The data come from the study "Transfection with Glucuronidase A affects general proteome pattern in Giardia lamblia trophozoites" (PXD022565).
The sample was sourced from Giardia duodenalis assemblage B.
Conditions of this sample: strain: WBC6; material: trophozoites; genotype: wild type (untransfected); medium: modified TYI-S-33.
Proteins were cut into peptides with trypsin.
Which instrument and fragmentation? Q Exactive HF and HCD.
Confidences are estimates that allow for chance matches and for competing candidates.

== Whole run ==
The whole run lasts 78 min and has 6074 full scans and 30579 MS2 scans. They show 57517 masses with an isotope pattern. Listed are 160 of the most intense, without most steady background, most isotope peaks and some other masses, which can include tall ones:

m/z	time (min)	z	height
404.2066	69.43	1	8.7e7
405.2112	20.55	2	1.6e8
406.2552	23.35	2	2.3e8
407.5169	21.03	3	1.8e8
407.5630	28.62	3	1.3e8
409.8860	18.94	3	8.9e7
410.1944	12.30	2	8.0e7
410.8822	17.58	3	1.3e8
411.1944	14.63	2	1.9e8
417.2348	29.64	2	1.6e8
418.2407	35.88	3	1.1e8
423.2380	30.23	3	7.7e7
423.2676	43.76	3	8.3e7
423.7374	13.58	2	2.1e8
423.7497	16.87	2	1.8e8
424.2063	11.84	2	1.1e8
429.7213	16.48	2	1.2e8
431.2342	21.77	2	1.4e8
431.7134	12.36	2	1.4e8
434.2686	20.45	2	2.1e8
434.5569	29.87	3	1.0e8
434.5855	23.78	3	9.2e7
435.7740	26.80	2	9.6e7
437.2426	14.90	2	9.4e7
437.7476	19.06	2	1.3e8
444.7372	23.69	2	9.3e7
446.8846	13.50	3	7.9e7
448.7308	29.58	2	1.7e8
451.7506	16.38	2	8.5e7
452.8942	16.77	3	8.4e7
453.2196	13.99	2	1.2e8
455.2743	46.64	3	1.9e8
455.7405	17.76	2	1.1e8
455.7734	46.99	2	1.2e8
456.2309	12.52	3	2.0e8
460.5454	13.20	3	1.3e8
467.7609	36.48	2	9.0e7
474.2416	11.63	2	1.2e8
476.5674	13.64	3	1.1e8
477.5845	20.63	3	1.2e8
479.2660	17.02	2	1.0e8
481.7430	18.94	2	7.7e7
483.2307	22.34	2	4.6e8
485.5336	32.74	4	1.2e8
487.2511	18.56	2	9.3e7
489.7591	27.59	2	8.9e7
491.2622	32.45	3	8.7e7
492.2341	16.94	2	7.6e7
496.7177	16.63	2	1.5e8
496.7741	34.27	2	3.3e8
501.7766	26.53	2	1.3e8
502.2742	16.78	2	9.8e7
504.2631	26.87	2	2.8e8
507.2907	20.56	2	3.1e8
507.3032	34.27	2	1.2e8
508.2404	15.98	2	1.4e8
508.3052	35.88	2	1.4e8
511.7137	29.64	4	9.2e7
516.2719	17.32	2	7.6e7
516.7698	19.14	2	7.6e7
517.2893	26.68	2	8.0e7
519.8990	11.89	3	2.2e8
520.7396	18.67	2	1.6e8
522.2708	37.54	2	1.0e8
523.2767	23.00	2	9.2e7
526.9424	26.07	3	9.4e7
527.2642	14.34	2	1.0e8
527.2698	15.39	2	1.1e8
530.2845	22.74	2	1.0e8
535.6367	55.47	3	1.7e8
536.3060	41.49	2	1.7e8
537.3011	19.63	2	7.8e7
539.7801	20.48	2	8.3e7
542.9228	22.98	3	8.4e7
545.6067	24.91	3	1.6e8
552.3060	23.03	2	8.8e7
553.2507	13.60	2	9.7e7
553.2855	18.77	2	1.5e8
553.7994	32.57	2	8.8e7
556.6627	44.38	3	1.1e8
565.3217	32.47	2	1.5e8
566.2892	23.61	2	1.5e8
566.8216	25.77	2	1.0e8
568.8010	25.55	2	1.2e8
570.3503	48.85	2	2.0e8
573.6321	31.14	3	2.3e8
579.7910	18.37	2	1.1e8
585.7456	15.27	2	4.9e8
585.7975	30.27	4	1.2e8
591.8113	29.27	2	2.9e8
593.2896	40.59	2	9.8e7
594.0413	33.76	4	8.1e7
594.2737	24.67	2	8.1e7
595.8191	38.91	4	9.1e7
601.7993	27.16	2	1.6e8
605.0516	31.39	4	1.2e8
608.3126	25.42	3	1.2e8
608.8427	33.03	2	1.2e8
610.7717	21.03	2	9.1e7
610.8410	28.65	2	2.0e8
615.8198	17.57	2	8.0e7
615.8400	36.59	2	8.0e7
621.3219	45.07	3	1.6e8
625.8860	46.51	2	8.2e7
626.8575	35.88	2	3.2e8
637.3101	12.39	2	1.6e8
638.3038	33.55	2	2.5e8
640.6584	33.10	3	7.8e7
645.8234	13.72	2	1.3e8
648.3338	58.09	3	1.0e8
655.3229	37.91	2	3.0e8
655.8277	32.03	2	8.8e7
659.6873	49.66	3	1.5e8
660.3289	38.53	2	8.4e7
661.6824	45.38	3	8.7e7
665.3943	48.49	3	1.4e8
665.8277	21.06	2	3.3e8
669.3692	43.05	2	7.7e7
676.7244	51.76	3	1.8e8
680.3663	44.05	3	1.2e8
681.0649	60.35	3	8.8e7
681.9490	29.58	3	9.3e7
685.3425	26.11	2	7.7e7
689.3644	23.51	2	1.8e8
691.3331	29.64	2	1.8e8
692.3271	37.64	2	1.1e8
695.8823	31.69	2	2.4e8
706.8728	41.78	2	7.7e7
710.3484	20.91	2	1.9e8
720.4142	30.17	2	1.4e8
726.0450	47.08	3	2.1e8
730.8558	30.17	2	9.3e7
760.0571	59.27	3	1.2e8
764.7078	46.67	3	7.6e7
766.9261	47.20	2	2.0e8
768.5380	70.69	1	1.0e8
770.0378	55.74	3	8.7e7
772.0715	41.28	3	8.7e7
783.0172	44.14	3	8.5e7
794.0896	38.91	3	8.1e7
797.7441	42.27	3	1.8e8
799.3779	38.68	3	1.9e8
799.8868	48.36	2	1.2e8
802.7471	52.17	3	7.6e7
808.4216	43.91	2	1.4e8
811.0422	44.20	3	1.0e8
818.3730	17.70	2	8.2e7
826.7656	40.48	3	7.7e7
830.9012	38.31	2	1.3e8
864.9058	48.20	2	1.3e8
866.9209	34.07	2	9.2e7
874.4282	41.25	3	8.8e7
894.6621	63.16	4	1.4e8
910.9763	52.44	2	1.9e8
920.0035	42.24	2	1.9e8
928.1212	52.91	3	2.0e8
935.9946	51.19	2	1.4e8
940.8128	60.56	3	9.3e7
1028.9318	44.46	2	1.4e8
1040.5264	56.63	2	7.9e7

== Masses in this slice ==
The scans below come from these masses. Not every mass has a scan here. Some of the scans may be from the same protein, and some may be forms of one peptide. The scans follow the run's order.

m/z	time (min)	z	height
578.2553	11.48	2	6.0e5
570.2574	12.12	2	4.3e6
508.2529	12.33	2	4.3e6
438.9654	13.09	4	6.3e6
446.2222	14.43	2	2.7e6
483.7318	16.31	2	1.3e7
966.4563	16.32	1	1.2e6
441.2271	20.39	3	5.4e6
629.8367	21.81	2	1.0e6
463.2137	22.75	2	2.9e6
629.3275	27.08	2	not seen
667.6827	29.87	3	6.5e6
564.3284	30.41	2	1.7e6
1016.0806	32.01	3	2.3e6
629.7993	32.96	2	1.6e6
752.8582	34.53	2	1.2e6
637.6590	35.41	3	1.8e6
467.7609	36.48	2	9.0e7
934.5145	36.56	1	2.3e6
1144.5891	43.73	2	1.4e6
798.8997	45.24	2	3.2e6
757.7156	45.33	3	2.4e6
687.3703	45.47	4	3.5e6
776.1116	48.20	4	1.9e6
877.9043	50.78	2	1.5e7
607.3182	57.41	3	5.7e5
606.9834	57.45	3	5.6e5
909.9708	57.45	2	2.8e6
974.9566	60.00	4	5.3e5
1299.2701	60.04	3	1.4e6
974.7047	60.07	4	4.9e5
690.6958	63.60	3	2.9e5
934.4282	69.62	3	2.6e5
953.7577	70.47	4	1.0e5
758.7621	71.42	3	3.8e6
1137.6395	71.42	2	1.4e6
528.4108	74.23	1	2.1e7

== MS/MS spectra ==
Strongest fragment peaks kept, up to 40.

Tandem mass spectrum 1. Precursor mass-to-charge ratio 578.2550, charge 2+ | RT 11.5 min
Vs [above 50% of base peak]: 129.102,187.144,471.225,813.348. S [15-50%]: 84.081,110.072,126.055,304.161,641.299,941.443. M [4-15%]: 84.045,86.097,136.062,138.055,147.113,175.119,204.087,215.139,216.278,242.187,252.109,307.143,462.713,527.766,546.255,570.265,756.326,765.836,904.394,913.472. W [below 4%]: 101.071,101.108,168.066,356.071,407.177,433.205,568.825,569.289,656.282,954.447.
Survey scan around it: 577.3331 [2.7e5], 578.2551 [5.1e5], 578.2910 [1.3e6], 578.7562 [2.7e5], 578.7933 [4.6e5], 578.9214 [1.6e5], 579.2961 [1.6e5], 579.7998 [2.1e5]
Plausible peptides:
#1 HNALM[Oxidation]HEC[Carbamidomethyl]K 0.90
Peaks accounted for: 84.045 = immonium E-H2O, 84.081 = immonium K-NH3, 86.097 = immonium L/I, 101.108 = immonium K, 110.072 = immonium H, 129.102 = y1-H2O, 147.113 = y1, 252.109 = b2, 307.143 = y2, 546.255 = prec-CH4SO++, 656.282 = y5-CH4SO, 904.394 = y7, 954.447 = y8-CH4SO
Probably co-isolated: TLKGDAHEER (2+), giving 175.119 = y1, 215.139 = b2, 304.161 = y2, 433.205 = y3, 570.265 = y4, 641.299 = y5, 756.326 = y6, 813.348 = y7, 941.443 = y8

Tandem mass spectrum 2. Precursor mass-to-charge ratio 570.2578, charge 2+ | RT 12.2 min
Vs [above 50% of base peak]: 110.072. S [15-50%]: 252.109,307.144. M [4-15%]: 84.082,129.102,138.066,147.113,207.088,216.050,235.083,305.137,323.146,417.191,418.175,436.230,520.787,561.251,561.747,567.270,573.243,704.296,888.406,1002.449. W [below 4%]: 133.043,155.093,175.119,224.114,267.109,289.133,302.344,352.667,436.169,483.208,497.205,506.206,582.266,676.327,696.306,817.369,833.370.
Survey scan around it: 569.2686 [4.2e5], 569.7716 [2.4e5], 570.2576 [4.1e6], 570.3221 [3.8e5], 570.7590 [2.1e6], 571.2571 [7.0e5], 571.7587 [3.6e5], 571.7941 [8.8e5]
Compared with scan 1, the neutral mass is about 15.99 Da lighter. Recurring here: that scan's b2, y1 and y2. Shifted by that mass: that scan's y7 to 888.406.
Plausible peptides:
#1 HNALMHEC[Carbamidomethyl]K 0.99
Peaks accounted for: 84.082 = immonium K-NH3, 110.072 = immonium H, 129.102 = y1-H2O, 133.043 = immonium C(cam), 147.113 = y1, 224.114 = a2, 235.083 = b2-NH3, 252.109 = b2, 267.109 = int HE, 289.133 = y2-H2O, 305.137 = b3-H2O, 307.144 = y2, 323.146 = b3, 352.667 = b6++, 417.191 = b7++, 418.175 = y3-H2O, 436.230 = b4, 497.205 = b8++, 561.251 = prec-H2O++, 561.747 = prec-NH3++, 567.270 = b5, 573.243 = y4, 817.369 = y6, 833.370 = b7, 888.406 = y7, 1002.449 = y8

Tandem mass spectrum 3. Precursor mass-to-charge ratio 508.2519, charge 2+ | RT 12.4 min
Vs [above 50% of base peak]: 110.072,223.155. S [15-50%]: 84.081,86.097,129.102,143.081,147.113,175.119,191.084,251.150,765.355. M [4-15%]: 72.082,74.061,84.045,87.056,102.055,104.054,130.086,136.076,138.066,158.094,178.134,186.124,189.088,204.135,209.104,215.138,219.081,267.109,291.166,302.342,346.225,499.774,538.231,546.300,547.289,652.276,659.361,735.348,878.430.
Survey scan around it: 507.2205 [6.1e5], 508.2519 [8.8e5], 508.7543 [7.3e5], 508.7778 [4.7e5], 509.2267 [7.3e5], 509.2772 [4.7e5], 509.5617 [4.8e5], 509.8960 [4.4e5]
Plausible peptides:
#1 HILNSC[Carbamidomethyl]SGK 0.99
From: Putative Alanine aminotransferase (QR46_4462, A0A132NNI4)
Peaks accounted for: 84.081 = immonium K-NH3, 86.097 = immonium L/I, 87.056 = immonium N, 110.072 = immonium H, 129.102 = y1-H2O, 130.086 = y1-NH3, 147.113 = y1, 186.124 = y2-H2O, 204.135 = y2, 223.155 = a2, 251.150 = b2, 291.166 = y3, 346.225 = b3-H2O, 538.231 = y5, 652.276 = y6, 765.355 = y7, 878.430 = y8

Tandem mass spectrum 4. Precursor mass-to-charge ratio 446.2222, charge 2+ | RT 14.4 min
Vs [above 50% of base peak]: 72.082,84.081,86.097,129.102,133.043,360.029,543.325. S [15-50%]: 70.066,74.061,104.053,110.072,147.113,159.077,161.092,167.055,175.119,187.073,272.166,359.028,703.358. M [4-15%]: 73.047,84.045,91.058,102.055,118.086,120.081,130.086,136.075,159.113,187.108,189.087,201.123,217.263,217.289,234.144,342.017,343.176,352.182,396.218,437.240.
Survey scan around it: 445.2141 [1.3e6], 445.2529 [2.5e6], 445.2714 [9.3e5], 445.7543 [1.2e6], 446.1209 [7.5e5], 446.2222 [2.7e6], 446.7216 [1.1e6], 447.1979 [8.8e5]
Plausible peptides:
#1 TSC[Carbamidomethyl]PASIR 0.90
Peaks accounted for: 70.066 = immonium P, 74.061 = a1, 86.097 = immonium L/I, 133.043 = immonium C(cam), 161.092 = a2, 175.119 = y1, 189.087 = b2, 272.166 = y5++, 343.176 = y6-H2O++, 352.182 = y6++, 543.325 = y5, 703.358 = y6

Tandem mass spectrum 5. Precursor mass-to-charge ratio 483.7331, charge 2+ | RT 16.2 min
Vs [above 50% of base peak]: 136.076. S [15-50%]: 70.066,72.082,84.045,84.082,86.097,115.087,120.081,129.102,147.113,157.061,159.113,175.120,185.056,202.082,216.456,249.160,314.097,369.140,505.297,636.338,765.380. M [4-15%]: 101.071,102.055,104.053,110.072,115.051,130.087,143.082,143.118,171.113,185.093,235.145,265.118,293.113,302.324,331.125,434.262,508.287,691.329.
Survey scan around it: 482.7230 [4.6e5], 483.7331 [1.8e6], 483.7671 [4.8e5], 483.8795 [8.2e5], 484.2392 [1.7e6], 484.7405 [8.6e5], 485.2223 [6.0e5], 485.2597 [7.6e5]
Plausible peptides:
#1 SNEMASSLK 0.99
Peaks accounted for: 84.045 = immonium E-H2O, 84.082 = immonium K-NH3, 86.097 = immonium L/I, 102.055 = immonium E, 104.053 = immonium M, 129.102 = y1-H2O, 130.087 = y1-NH3, 147.113 = y1, 185.056 = b2-NH3, 202.082 = b2, 314.097 = b3-NH3, 331.125 = b3, 434.262 = y4, 505.297 = y5, 636.338 = y6, 765.380 = y7

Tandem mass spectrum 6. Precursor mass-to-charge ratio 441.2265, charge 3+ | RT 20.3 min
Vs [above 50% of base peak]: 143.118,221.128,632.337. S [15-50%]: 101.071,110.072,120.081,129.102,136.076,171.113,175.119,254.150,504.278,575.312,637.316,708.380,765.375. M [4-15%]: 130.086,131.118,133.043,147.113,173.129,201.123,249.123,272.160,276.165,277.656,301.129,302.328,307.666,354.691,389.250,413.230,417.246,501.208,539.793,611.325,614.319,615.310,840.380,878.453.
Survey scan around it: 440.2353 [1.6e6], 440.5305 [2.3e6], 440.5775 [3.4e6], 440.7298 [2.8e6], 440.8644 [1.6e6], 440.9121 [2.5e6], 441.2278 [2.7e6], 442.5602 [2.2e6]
Plausible peptides:
#1 HYAEIPGHIER 0.99
Peaks accounted for: 110.072 = immonium H, 136.076 = immonium Y, 175.119 = y1, 277.656 = y4++, 301.129 = b2, 354.691 = y6++, 417.246 = y3, 501.208 = b4, 611.325 = y5, 708.380 = y6

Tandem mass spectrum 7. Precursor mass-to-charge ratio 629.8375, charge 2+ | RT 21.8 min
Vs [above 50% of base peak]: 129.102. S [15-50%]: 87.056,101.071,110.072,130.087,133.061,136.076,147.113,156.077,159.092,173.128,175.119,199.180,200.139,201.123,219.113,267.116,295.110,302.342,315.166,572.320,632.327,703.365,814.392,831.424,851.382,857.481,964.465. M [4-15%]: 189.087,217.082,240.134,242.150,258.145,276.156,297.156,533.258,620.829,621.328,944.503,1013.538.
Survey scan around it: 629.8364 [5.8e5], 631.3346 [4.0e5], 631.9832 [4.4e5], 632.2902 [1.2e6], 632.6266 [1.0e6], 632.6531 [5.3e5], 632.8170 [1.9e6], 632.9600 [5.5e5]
Plausible peptides:
#1 LSNLQAVQEEK 0.99
Peaks accounted for: 87.056 = immonium N, 101.071 = immonium Q, 129.102 = y1-H2O, 130.087 = y1-NH3, 147.113 = y1, 173.128 = a2, 201.123 = b2, 258.145 = y2-H2O, 276.156 = y2, 297.156 = b3-H2O, 315.166 = b3, 533.258 = y4, 620.829 = prec-H2O++, 621.328 = prec-NH3++, 632.327 = y5, 703.365 = y6, 814.392 = y7-NH3, 831.424 = y7, 944.503 = y8

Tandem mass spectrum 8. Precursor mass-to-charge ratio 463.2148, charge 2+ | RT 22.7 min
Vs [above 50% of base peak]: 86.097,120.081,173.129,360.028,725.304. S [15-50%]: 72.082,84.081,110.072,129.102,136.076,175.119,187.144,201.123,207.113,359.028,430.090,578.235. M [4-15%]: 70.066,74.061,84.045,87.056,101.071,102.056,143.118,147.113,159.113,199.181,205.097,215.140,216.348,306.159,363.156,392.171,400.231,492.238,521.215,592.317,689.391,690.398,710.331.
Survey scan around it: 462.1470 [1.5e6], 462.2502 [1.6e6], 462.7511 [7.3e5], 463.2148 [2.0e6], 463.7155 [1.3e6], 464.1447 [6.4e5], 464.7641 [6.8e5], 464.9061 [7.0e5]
Plausible peptides:
#1 SIFGEC[Carbamidomethyl]GR 0.99
From: Putative Alanine aminotransferase (QR46_4462, A0A132NNI4)
Peaks accounted for: 84.045 = immonium E-H2O, 86.097 = immonium L/I, 102.056 = immonium E, 120.081 = immonium F, 173.129 = a2, 175.119 = y1, 201.123 = b2, 205.097 = int FG, 363.156 = y6++, 392.171 = y3, 521.215 = y4, 578.235 = y5, 725.304 = y6

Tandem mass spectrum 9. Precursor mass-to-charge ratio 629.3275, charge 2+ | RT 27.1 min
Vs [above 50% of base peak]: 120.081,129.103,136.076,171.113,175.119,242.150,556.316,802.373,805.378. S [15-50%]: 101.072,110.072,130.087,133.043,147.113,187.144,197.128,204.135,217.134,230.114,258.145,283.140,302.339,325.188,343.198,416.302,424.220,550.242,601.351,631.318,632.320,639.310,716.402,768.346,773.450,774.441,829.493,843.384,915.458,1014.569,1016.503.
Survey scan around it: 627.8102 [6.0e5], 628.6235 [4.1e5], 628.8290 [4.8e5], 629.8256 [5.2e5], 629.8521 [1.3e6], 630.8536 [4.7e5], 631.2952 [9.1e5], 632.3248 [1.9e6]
Plausible peptides:
#1 LGATLYSQGYGK 0.99
From: SRP/ Signal recognition particle/ 54-type protein/ GTPase domain protein (QR46_0667, A0A132NZ56)
Peaks accounted for: 101.072 = immonium Q, 129.103 = y1-H2O, 130.087 = y1-NH3, 136.076 = immonium Y, 147.113 = y1, 171.113 = b2, 204.135 = y2, 230.114 = int GAT, 242.150 = b3, 325.188 = b4-H2O, 343.198 = b4, 424.220 = y4, 639.310 = y6, 802.373 = y7, 915.458 = y8, 1016.503 = y9

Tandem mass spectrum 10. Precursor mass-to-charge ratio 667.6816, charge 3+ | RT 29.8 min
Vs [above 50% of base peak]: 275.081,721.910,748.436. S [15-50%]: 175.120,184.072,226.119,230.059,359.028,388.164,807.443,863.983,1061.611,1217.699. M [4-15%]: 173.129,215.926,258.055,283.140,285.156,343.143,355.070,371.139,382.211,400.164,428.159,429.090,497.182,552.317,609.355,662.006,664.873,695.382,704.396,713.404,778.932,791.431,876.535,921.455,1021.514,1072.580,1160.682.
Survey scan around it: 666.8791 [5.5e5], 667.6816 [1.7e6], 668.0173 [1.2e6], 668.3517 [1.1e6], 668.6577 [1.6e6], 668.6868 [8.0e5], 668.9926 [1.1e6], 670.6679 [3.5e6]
Plausible peptides:
#1 C[Carbamidomethyl]NLGNPQGVGQKPVTYLR 0.99
From: Putative Alanine aminotransferase (QR46_4462, A0A132NNI4)
Peaks accounted for: 175.120 = y1, 226.119 = int PQ, 258.055 = b2-NH3, 275.081 = b2, 283.140 = int PQG, 285.156 = int NLG, 371.139 = b3-NH3, 382.211 = int LGNP, 388.164 = b3, 428.159 = b4-NH3, 552.317 = y4, 609.355 = y11++, 662.006 = prec-NH3+++, 664.873 = y12-NH3++, 713.404 = y13-NH3++, 721.910 = y13++, 748.436 = y6, 778.932 = y14++, 807.443 = y15++, 863.983 = y16++, 876.535 = y7, 1061.611 = y9, 1160.682 = y10, 1217.699 = y11

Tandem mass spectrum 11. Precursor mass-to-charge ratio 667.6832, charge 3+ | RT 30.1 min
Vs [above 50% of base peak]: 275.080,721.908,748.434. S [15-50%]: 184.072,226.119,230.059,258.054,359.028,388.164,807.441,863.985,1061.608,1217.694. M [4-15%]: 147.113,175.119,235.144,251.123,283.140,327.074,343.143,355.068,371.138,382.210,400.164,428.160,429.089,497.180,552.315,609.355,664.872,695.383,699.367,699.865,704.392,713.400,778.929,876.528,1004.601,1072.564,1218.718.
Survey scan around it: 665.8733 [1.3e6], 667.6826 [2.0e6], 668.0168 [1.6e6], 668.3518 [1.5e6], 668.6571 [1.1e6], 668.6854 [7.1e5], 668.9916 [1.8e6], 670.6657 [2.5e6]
The same precursor as scan 10 and at about the same time. Recurring here: that scan's y7, y9, y11, y11++, y13++, y14++, y15++ and y16++.
Plausible peptides:
#1 C[Carbamidomethyl]NLGNPQGVGQKPVTYLR 0.99
From: Putative Alanine aminotransferase (QR46_4462, A0A132NNI4)
Peaks accounted for: 175.119 = y1, 226.119 = int PQ, 258.054 = b2-NH3, 275.080 = b2, 283.140 = int PQG, 371.138 = b3-NH3, 382.210 = int LGNP, 388.164 = b3, 428.160 = b4-NH3, 552.315 = y4, 609.355 = y11++, 664.872 = y12-NH3++, 713.400 = y13-NH3++, 721.908 = y13++, 748.434 = y6, 778.929 = y14++, 807.441 = y15++, 863.985 = y16++, 876.528 = y7, 1061.608 = y9, 1217.694 = y11

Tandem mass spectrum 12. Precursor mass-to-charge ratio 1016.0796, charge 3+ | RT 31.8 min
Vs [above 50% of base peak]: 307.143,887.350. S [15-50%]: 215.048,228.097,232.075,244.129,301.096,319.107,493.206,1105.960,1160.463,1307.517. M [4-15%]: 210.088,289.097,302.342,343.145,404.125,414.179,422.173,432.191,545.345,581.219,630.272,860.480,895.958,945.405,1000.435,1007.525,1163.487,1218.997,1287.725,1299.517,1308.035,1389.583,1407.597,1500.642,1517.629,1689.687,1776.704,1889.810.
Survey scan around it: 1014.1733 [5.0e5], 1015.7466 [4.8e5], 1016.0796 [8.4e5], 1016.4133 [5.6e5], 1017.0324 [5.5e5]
Plausible peptides:
#1 AC[Carbamidomethyl]SLC[Carbamidomethyl]QDGTYLSGDQTQC[Carbamidomethyl]LPC[Carbamidomethyl]HADC[Carbamidomethyl]K at M+1 0.98
Peaks accounted for: 232.075 = b2, 289.097 = int C[Carbamidomethyl]Q, 301.096 = b3-H2O, 307.143 = y2, 319.107 = b3, 404.125 = int C[Carbamidomethyl]QD, 414.179 = b4-H2O, 422.173 = y3, 432.191 = b4, 493.206 = y4, 630.272 = y5, 887.350 = y7, 945.405 = y16++, 1000.435 = y8, 1105.960 = y19++, 1160.463 = y9, 1163.487 = y20++, 1218.997 = y21-NH3++, 1307.517 = y22++, 1389.583 = y11, 1407.597 = y24++, 1517.629 = y12, 1689.687 = y14, 1776.704 = y15, 1889.810 = y16

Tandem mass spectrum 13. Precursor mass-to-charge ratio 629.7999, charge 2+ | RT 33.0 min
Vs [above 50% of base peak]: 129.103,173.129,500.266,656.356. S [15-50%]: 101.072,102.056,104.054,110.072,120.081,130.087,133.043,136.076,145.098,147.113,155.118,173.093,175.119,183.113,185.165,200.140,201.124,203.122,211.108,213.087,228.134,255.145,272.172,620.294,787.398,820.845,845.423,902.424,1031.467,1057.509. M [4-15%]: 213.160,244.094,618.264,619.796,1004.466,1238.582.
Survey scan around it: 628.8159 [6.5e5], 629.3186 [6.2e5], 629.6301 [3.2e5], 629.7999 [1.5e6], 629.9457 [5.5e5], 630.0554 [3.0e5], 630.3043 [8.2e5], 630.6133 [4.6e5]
Plausible peptides:
#1 LNEDMGVPMPR 0.99
Peaks accounted for: 102.056 = immonium E, 104.054 = immonium M, 175.119 = y1, 200.140 = a2, 211.108 = b2-NH3, 228.134 = b2, 255.145 = y2-NH3, 272.172 = y2, 500.266 = y4, 656.356 = y6, 787.398 = y7, 902.424 = y8, 1031.467 = y9

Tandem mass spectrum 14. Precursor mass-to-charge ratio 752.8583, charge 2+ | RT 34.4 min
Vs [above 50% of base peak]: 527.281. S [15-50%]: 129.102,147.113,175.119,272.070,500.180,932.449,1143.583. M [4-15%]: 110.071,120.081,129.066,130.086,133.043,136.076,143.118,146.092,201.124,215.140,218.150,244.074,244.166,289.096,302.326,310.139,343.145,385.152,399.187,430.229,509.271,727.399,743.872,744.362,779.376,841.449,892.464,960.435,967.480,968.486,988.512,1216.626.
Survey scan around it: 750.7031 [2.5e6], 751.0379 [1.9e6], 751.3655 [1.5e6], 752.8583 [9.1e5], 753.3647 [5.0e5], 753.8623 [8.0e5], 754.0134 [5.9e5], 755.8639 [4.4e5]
Plausible peptides:
#1 QC[Carbamidomethyl]LDFNSLPPDAK 0.95
Peaks accounted for: 120.081 = immonium F, 129.102 = y1-H2O, 130.086 = y1-NH3, 133.043 = immonium C(cam), 147.113 = y1, 201.124 = y2-NH3, 218.150 = y2, 272.070 = b2-NH3, 289.096 = b2, 310.139 = int PPD, 385.152 = b3-NH3, 430.229 = y4, 500.180 = b4-NH3, 509.271 = y5-H2O, 527.281 = y5, 727.399 = y7, 841.449 = y8, 960.435 = b8-H2O, 988.512 = y9, 1216.626 = y11

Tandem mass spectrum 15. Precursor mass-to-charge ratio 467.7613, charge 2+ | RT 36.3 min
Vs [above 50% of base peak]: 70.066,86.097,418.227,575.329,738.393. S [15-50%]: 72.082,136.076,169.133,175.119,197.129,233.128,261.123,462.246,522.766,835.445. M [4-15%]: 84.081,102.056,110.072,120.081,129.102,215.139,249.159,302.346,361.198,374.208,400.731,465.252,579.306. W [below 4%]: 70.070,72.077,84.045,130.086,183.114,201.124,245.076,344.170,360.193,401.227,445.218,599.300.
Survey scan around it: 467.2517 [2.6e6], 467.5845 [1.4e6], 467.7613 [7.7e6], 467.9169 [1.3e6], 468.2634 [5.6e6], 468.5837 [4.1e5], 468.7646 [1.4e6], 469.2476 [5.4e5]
Plausible peptides:
#1 VPYITWR 0.99
Peaks accounted for: 70.066 = immonium P, 72.082 = immonium V, 86.097 = immonium L/I, 136.076 = immonium Y, 169.133 = a2, 175.119 = y1, 197.129 = b2, 215.139 = int IT, 233.128 = int PY-CO, 261.123 = int PY, 344.170 = y2-NH3, 360.193 = b3, 361.198 = y2, 374.208 = int PYI, 418.227 = y6++, 445.218 = y3-NH3, 462.246 = y3, 575.329 = y4, 738.393 = y5, 835.445 = y6

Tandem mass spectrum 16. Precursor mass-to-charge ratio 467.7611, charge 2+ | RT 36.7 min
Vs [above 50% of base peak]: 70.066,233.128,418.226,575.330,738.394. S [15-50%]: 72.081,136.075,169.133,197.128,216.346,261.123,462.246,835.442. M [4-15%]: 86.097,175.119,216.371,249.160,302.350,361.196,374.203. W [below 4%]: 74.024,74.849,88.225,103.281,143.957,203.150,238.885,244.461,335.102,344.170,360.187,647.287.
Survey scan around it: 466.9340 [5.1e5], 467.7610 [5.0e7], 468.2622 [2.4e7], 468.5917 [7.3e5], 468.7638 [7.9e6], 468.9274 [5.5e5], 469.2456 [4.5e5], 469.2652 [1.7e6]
The same precursor as scan 15 and at about the same time. The peaks in common include scan 15's b3, y1, y2, y3, y4, y5, y6 and y6++.
Plausible peptides:
#1 VPYITWR 0.99
Peaks accounted for: 70.066 = immonium P, 72.081 = immonium V, 86.097 = immonium L/I, 136.075 = immonium Y, 169.133 = a2, 175.119 = y1, 197.128 = b2, 233.128 = int PY-CO, 261.123 = int PY, 344.170 = y2-NH3, 360.187 = b3, 361.196 = y2, 418.226 = y6++, 462.246 = y3, 575.330 = y4, 738.394 = y5, 835.442 = y6

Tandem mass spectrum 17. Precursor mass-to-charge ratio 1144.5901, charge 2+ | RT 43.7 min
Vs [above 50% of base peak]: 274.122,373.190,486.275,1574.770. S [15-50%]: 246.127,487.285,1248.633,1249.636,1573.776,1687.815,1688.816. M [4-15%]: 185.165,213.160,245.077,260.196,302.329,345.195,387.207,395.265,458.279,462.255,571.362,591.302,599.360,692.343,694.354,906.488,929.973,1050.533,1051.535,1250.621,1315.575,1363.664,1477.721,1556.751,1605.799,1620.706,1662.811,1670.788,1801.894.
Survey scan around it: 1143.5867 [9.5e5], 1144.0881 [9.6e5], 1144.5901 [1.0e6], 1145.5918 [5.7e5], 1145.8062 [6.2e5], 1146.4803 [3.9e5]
Plausible peptides:
#1 C[Carbamidomethyl]LVLINPNNPTGSTLTESDIK at M+2 0.90
From: Putative Alanine aminotransferase (QR46_4462, A0A132NNI4)
Peaks accounted for: 185.165 = int LV-CO, 213.160 = int LV, 246.127 = a2, 260.196 = y2, 274.122 = b2, 345.195 = a3, 373.190 = b3, 458.279 = a4, 462.255 = y4, 486.275 = b4, 571.362 = a5, 591.302 = y5, 599.360 = b5, 692.343 = y6, 906.488 = y8, 1050.533 = y10, 1051.535 = y10 M+1, 1248.633 = y12, 1249.636 = y12 M+1, 1363.664 = b13-NH3, 1556.751 = y15-NH3, 1573.776 = y15, 1574.770 = y15 M+1, 1670.788 = y16-NH3, 1687.815 = y16, 1688.816 = y16 M+1

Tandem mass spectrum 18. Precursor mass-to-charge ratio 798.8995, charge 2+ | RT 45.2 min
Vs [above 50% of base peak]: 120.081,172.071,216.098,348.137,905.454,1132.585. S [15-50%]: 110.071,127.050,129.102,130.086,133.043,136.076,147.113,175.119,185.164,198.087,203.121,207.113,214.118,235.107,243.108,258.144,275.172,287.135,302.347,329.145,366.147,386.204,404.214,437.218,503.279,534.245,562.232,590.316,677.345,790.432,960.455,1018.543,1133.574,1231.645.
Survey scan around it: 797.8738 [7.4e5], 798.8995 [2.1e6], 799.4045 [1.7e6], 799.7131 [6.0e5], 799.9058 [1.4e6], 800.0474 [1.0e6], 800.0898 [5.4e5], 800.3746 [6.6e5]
Plausible peptides:
#1 FSMVNLDLSSVEQK 0.99
From: Putative Alanine aminotransferase (QR46_4462, A0A132NNI4)
Peaks accounted for: 120.081 = immonium F, 129.102 = y1-H2O, 130.086 = y1-NH3, 147.113 = y1, 207.113 = a2, 214.118 = int VN, 235.107 = b2, 258.144 = y2-NH3, 275.172 = y2, 348.137 = b3-H2O, 366.147 = b3, 386.204 = y3-H2O, 404.214 = y3, 503.279 = y4, 562.232 = b5-NH3, 590.316 = y5, 677.345 = y6, 790.432 = y7, 905.454 = y8, 1018.543 = y9, 1132.585 = y10, 1231.645 = y11

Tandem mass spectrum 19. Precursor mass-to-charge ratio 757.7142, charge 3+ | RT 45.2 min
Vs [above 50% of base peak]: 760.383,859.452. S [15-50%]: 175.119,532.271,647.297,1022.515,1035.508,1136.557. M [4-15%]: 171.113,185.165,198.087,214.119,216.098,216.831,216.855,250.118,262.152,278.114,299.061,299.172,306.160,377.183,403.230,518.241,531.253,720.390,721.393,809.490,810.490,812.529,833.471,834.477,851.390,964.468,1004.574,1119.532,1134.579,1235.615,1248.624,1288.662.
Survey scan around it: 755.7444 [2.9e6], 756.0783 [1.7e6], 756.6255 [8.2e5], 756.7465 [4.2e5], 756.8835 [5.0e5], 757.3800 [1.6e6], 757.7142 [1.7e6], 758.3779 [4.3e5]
Plausible peptides:
#1 YKETSQGGLAVNYVLDEVER at M+1 0.99
Peaks accounted for: 171.113 = int GL, 175.119 = y1, 198.087 = int SQ-H2O, 214.119 = int VN, 216.098 = int SQ, 250.118 = int NY-CO, 278.114 = int NY, 299.172 = int GGLA, 377.183 = int VNY, 403.230 = y3, 532.271 = y4, 647.297 = y5, 760.383 = y6, 851.390 = b8, 859.452 = y7, 964.468 = b9, 1022.515 = y8, 1035.508 = b10, 1119.532 = y9-NH3, 1134.579 = b11, 1136.557 = y9, 1235.615 = y10, 1248.624 = b12, 1288.662 = y11-H2O

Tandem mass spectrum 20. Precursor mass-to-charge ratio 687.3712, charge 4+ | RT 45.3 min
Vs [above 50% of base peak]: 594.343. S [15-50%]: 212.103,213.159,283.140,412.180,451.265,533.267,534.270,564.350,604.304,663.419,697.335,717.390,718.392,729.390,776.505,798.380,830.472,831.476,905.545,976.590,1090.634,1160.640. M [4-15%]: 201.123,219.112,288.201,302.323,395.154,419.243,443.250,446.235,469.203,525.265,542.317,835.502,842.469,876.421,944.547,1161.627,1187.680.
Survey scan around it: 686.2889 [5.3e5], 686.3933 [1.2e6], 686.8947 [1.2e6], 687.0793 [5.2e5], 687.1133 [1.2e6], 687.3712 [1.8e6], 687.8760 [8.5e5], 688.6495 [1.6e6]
Plausible peptides:
#1 KLLYALNAEGEC[Carbamidomethyl]QGLELISIHSASK at M+2 0.50
#2 another sequence or form 0.50
From: Putative Alanine aminotransferase (QR46_4462, A0A132NNI4), if the peptide is right
Peaks accounted for: 729.390 = y7, 842.469 = y8

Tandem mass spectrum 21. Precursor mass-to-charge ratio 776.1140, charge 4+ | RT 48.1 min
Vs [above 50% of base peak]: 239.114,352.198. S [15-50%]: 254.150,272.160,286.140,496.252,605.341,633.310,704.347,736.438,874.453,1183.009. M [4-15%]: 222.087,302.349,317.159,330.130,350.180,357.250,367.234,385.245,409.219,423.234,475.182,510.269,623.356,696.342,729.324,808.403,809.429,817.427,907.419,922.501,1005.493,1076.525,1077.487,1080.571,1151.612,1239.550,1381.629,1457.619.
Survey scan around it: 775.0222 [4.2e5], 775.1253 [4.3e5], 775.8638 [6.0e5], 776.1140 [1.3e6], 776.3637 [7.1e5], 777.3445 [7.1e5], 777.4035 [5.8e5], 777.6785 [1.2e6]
Plausible peptides:
#1 THLASILPDFDQEHDSSMAMGLAHSFSR at M+1 0.99
Peaks accounted for: 239.114 = b2, 254.150 = int LAS-H2O, 272.160 = int LAS, 317.159 = y5++, 352.198 = b3, 385.245 = int LASI, 409.219 = y3, 423.234 = b4, 475.182 = int PDFD, 496.252 = y4, 510.269 = b5, 605.341 = b6-H2O, 623.356 = b6, 633.310 = y5, 704.347 = y6, 736.438 = b7, 817.427 = y7, 874.453 = y8, 1005.493 = y9, 1076.525 = y10, 1183.009 = y21++, 1239.550 = y22++, 1381.629 = y13

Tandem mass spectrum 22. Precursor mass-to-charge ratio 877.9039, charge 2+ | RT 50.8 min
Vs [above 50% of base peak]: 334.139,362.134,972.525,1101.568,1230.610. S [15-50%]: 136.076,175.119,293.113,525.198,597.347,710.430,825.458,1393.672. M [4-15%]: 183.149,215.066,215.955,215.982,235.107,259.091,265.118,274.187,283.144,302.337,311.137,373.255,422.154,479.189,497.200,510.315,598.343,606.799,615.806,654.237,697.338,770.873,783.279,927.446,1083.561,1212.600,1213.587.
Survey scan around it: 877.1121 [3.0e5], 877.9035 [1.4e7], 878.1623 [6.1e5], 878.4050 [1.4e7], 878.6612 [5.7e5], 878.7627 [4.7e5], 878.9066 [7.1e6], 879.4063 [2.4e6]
Plausible peptides:
#1 [Acetyl]-GDFYEEFDISHVVR 0.99
Peaks accounted for: 136.076 = immonium Y, 175.119 = y1, 215.066 = b2, 259.091 = int EE, 265.118 = int YE-CO, 274.187 = y2, 283.144 = int FY-CO, 293.113 = int YE, 311.137 = int FY, 334.139 = a3, 362.134 = b3, 373.255 = y3, 422.154 = int YEE, 497.200 = a4, 510.315 = y4, 525.198 = b4, 597.347 = y5, 606.799 = y10-H2O++, 615.806 = y10++, 654.237 = b5, 697.338 = y11++, 710.430 = y6, 770.873 = y12++, 783.279 = b6, 825.458 = y7, 972.525 = y8, 1083.561 = y9-H2O, 1101.568 = y9, 1212.600 = y10-H2O, 1213.587 = y10-NH3, 1230.610 = y10, 1393.672 = y11

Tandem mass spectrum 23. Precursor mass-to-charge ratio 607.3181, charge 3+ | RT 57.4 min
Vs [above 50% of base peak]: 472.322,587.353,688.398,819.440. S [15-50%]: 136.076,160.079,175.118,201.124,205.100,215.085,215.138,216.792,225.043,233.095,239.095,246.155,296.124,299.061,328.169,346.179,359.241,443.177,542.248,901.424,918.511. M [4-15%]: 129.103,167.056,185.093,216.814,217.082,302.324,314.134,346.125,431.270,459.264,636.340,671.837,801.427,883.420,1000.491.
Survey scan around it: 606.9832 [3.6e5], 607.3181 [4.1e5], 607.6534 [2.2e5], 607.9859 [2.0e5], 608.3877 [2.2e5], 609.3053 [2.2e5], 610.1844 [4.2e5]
Plausible peptides:
#1 MTILPSEEVMTDLLAR at M+1 0.99
From: Putative Alanine aminotransferase (QR46_4462, A0A132NNI4)
Peaks accounted for: 175.118 = y1, 185.093 = int PS, 205.100 = a2, 215.085 = b2-H2O, 215.138 = int TI, 217.082 = int SE, 233.095 = b2, 246.155 = y2, 296.124 = int PSE-H2O, 314.134 = int PSE, 328.169 = b3-H2O, 346.125 = int SEE, 346.179 = b3, 359.241 = y3, 431.270 = a4, 443.177 = int PSEE, 459.264 = b4, 472.322 = y4, 542.248 = int PSEEV, 587.353 = y5, 671.837 = y12-H2O++, 688.398 = y6, 801.427 = y7-H2O, 819.440 = y7, 883.420 = b8-H2O, 901.424 = b8, 918.511 = y8, 1000.491 = b9

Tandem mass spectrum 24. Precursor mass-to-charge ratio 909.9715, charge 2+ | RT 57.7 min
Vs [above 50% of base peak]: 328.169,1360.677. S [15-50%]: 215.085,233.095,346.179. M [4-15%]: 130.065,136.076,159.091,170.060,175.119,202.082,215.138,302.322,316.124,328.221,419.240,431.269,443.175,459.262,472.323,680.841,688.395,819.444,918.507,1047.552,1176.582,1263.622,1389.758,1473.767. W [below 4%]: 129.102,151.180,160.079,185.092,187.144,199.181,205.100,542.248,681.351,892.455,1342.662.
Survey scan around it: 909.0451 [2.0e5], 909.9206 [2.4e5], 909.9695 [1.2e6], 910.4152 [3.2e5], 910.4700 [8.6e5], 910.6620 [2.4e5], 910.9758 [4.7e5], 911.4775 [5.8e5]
Plausible peptides:
#1 MTILPSEEVMTDLLAR 0.99
From: Putative Alanine aminotransferase (QR46_4462, A0A132NNI4)
Peaks accounted for: 175.119 = y1, 185.092 = int PS, 187.144 = int TI-CO, 205.100 = a2, 215.085 = b2-H2O, 215.138 = int TI, 233.095 = b2, 328.169 = b3-H2O, 328.221 = int TIL, 346.179 = b3, 431.269 = a4, 443.175 = int PSEE, 459.262 = b4, 472.323 = y4, 542.248 = int PSEEV, 680.841 = y12++, 688.395 = y6, 819.444 = y7, 918.507 = y8, 1047.552 = y9, 1176.582 = y10, 1263.622 = y11, 1342.662 = y12-H2O, 1360.677 = y12, 1473.767 = y13

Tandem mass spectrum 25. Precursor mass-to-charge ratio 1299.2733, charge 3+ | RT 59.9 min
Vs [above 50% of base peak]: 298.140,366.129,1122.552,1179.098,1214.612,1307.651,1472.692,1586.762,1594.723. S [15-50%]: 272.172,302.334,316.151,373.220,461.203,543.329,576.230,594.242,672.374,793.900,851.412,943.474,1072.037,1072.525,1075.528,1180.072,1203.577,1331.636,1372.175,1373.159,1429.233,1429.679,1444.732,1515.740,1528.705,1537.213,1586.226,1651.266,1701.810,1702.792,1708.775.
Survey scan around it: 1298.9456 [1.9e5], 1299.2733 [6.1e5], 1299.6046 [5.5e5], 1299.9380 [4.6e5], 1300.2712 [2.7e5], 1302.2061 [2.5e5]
Plausible peptides:
#1 EVSYDLDESNEWALTQEALDAALQQC[Carbamidomethyl]KDEGLTPR at M+1 0.90
Peaks accounted for: 272.172 = y2, 298.140 = b3-H2O, 316.151 = b3, 366.129 = int SYD, 373.220 = y3, 461.203 = b4-H2O, 543.329 = y5, 576.230 = b5-H2O, 594.242 = b5, 672.374 = y6, 793.900 = y14++, 851.412 = y15++, 943.474 = y17++, 1072.037 = y19++, 1075.528 = y9, 1122.552 = y20++, 1179.098 = y21++, 1203.577 = y10, 1214.612 = y22++, 1307.651 = y23++, 1331.636 = y11, 1372.175 = y24++, 1444.732 = y12, 1472.692 = y26++, 1515.740 = y13, 1528.705 = y27-NH3++, 1537.213 = y27++, 1586.226 = y28-NH3++, 1594.723 = y28++, 1651.266 = y29++, 1701.810 = y15, 1708.775 = y30++

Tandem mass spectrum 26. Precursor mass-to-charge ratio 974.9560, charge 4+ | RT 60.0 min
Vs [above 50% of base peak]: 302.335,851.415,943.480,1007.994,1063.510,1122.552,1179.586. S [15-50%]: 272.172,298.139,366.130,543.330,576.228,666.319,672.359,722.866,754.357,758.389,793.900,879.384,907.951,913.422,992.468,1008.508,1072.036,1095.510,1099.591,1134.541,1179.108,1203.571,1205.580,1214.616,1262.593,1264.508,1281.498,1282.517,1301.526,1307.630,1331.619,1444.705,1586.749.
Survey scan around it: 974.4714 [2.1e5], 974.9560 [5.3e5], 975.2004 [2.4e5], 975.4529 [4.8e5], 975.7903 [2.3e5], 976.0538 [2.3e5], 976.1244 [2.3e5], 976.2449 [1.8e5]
Plausible peptides:
#1 EVSYDLDESNEWALTQEALDAALQQC[Carbamidomethyl]KDEGLTPR at M+2 0.90
Peaks accounted for: 272.172 = y2, 298.139 = b3-H2O, 366.130 = int SYD, 543.330 = y5, 576.228 = b5-H2O, 666.319 = y11++, 672.359 = y6, 722.866 = y12++, 758.389 = y13++, 793.900 = y14++, 851.415 = y15++, 907.951 = y16++, 943.480 = y17++, 1007.994 = y18++, 1063.510 = y28+++, 1072.036 = y19++, 1122.552 = y20++, 1179.108 = y21++, 1203.571 = y10, 1214.616 = y22++, 1264.508 = b11-NH3, 1281.498 = b11, 1307.630 = y23++, 1331.619 = y11, 1444.705 = y12

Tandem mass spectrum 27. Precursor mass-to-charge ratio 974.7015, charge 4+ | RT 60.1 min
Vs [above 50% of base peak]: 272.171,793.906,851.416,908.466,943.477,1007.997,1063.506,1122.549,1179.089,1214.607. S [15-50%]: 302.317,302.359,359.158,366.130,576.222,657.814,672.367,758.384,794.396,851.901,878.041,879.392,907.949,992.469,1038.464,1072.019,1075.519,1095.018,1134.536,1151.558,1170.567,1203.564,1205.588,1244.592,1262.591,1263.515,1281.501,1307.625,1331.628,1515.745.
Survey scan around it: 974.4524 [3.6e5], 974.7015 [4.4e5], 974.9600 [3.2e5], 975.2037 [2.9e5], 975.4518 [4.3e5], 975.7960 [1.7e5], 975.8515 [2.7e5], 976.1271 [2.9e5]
Plausible peptides:
#1 EVSYDLDESNEWALTQEALDAALQQC[Carbamidomethyl]KDEGLTPR at M+1 0.90
Peaks accounted for: 272.171 = y2, 359.158 = int TQE, 366.130 = int SYD, 576.222 = b5-H2O, 657.814 = y11-NH3++, 672.367 = y6, 758.384 = y13++, 793.906 = y14++, 851.416 = y15++, 907.949 = y16++, 943.477 = y17++, 1007.997 = y18++, 1063.506 = y28+++, 1072.019 = y19++, 1075.519 = y9, 1122.549 = y20++, 1170.567 = y21-NH3++, 1179.089 = y21++, 1203.564 = y10, 1205.588 = y22-H2O++, 1214.607 = y22++, 1263.515 = b11-H2O, 1281.501 = b11, 1307.625 = y23++, 1331.628 = y11, 1515.745 = y13

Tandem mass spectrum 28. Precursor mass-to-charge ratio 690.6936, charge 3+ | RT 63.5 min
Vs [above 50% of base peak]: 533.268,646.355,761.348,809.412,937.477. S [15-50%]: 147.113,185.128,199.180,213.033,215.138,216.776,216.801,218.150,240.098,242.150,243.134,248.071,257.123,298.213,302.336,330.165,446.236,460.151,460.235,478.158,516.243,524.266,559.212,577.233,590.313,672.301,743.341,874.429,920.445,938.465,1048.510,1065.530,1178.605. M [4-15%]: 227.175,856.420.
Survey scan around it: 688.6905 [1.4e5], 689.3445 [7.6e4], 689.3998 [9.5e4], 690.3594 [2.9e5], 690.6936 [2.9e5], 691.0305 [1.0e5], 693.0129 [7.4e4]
Plausible peptides: unknown

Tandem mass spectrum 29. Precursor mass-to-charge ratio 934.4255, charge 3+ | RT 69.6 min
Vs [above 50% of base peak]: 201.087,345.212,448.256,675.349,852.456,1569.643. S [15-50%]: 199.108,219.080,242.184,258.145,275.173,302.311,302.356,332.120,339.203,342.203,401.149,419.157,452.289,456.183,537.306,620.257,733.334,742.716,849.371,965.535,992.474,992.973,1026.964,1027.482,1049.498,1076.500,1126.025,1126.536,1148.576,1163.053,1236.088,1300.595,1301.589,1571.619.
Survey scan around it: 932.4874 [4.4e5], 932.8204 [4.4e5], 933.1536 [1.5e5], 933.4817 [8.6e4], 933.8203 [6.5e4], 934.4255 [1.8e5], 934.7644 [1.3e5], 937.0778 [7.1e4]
Plausible peptides: unassigned

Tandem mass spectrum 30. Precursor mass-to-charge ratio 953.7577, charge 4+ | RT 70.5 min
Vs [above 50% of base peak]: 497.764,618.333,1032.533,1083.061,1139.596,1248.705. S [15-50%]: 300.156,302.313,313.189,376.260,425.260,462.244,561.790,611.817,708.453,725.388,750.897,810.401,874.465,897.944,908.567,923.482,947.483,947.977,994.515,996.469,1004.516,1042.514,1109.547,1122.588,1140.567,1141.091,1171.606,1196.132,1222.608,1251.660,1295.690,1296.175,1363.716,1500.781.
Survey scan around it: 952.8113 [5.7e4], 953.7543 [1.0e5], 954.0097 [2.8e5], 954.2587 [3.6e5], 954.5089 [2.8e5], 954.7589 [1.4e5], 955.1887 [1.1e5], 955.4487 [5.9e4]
Plausible peptides:
#1 EGLPPSQASEILAQLLTGLVYMHDPNETVGLIIHR 0.90
Peaks accounted for: 300.156 = b3, 313.189 = int LAQ, 425.260 = y3, 708.453 = y6, 750.897 = y13++, 897.944 = y15++, 908.567 = y8, 947.483 = y16++, 947.977 = y16++ M+1, 996.469 = b10, 1032.533 = y18++, 1083.061 = y19++, 1109.547 = b11, 1139.596 = y20++, 1171.606 = y32+++, 1196.132 = y21++, 1222.608 = b12, 1248.705 = y11, 1251.660 = y22-NH3++, 1295.690 = y23++, 1363.716 = y12, 1500.781 = y13

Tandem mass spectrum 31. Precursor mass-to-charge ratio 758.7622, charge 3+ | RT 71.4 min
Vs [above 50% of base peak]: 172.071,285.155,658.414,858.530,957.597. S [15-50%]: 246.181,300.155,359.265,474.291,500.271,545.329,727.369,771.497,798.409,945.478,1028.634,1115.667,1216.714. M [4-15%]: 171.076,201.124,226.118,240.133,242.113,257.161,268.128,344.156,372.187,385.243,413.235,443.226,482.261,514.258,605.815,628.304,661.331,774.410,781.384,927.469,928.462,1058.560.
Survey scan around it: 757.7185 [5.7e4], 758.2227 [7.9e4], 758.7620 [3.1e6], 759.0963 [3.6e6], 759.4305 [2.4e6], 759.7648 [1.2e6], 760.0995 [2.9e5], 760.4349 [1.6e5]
Plausible peptides:
#1 NGISGAQVAFLTSAVSILADIVK 0.99
Peaks accounted for: 172.071 = b2, 201.124 = int IS, 246.181 = y2, 257.161 = a3, 268.128 = b3-NH3, 285.155 = b3, 300.155 = int LAD, 344.156 = int SGAQ, 359.265 = y3, 372.187 = b4, 385.243 = int SILA, 474.291 = y4, 545.329 = y5, 628.304 = b7, 658.414 = y6, 727.369 = b8, 771.497 = y7, 781.384 = b9-NH3, 798.409 = b9, 858.530 = y8, 927.469 = b10-H2O, 945.478 = b10, 957.597 = y9, 1028.634 = y10, 1058.560 = b11, 1115.667 = y11, 1216.714 = y12

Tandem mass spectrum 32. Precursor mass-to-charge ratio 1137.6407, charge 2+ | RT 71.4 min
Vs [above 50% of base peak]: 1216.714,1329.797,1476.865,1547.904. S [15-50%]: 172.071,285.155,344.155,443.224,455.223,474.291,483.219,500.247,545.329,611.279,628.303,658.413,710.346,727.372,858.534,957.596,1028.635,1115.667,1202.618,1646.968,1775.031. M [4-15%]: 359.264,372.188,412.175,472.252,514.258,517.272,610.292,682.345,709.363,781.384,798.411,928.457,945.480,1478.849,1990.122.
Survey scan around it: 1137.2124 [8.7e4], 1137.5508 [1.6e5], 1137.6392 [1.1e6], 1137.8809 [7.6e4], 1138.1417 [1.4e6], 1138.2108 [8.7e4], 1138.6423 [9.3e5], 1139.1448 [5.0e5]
The same neutral mass as scan 31, at another charge and at about the same time. Recurring here: scan 31's y4, y5, y6, y8, y9, y10, y11 and y12.
Plausible peptides:
#1 NGISGAQVAFLTSAVSILADIVK 0.99
Peaks accounted for: 172.071 = b2, 285.155 = b3, 344.155 = int SGAQ, 359.264 = y3, 372.188 = b4, 472.252 = a6, 474.291 = y4, 483.219 = b6-NH3, 500.247 = b6, 545.329 = y5, 610.292 = b7-H2O, 611.279 = b7-NH3, 628.303 = b7, 658.413 = y6, 709.363 = b8-H2O, 710.346 = b8-NH3, 727.372 = b8, 781.384 = b9-NH3, 798.411 = b9, 858.534 = y8, 928.457 = b10-NH3, 945.480 = b10, 957.596 = y9, 1028.635 = y10, 1115.667 = y11, 1216.714 = y12, 1329.797 = y13, 1476.865 = y14, 1547.904 = y15, 1646.968 = y16, 1775.031 = y17, 1990.122 = y20

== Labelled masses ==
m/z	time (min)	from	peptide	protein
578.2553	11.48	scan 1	HNALM[Oxidation]HEC[Carbamidomethyl]K	-
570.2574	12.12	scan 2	HNALMHEC[Carbamidomethyl]K	-
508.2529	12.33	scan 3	HILNSC[Carbamidomethyl]SGK	Putative Alanine aminotransferase (A0A132NNI4)
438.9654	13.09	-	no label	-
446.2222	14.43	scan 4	TSC[Carbamidomethyl]PASIR	-
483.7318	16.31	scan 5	SNEMASSLK	-
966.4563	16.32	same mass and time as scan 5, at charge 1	SNEMASSLK	-
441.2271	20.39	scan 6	HYAEIPGHIER	-
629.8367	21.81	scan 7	LSNLQAVQEEK	-
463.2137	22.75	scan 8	SIFGEC[Carbamidomethyl]GR	Putative Alanine aminotransferase (A0A132NNI4)
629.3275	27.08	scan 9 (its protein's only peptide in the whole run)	LGATLYSQGYGK	SRP/ Signal recognition particle/ 54-type protein/ GTPase domain protein (A0A132NZ56) (rests on one peptide)
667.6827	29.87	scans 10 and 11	C[Carbamidomethyl]NLGNPQGVGQKPVTYLR	Putative Alanine aminotransferase (A0A132NNI4)
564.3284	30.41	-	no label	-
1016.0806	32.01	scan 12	AC[Carbamidomethyl]SLC[Carbamidomethyl]QDGTYLSGDQTQC[Carbamidomethyl]LPC[Carbamidomethyl]HADC[Carbamidomethyl]K at M+1	-
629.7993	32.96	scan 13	LNEDMGVPMPR	-
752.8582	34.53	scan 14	QC[Carbamidomethyl]LDFNSLPPDAK	-
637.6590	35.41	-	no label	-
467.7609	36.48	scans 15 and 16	VPYITWR	-
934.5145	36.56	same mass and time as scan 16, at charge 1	VPYITWR	-
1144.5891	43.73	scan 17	C[Carbamidomethyl]LVLINPNNPTGSTLTESDIK at M+2	Putative Alanine aminotransferase (A0A132NNI4)
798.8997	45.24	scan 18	FSMVNLDLSSVEQK	Putative Alanine aminotransferase (A0A132NNI4)
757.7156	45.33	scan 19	YKETSQGGLAVNYVLDEVER at M+1	-
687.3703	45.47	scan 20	KLLYALNAEGEC[Carbamidomethyl]QGLELISIHSASK at M+2 (uncertain)	Putative Alanine aminotransferase (A0A132NNI4), if the peptide is right
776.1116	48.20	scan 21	THLASILPDFDQEHDSSMAMGLAHSFSR at M+1	-
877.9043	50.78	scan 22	[Acetyl]-GDFYEEFDISHVVR	-
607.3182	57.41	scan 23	MTILPSEEVMTDLLAR at M+1	Putative Alanine aminotransferase (A0A132NNI4)
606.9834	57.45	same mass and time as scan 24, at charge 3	MTILPSEEVMTDLLAR	Putative Alanine aminotransferase (A0A132NNI4)
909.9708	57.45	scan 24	MTILPSEEVMTDLLAR	Putative Alanine aminotransferase (A0A132NNI4)
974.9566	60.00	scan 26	EVSYDLDESNEWALTQEALDAALQQC[Carbamidomethyl]KDEGLTPR at M+2	-
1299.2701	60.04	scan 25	EVSYDLDESNEWALTQEALDAALQQC[Carbamidomethyl]KDEGLTPR at M+1	-
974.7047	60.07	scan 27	EVSYDLDESNEWALTQEALDAALQQC[Carbamidomethyl]KDEGLTPR at M+1	-
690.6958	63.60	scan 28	no label	-
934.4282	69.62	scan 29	no label	-
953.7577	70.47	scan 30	EGLPPSQASEILAQLLTGLVYMHDPNETVGLIIHR	-
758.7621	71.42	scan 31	NGISGAQVAFLTSAVSILADIVK	-
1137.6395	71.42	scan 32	NGISGAQVAFLTSAVSILADIVK	-
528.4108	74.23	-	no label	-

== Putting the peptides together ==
- Scans 3, 8, 10, 11, 17, 18, 23 and 24: 6 peptides of Putative Alanine aminotransferase (QR46_4462, A0A132NNI4). These scans cover residues 21-34, 48-65, 92-100, 215-235, 296-303 and 448-463 of its 479 residues. Scan 20 may belong here too.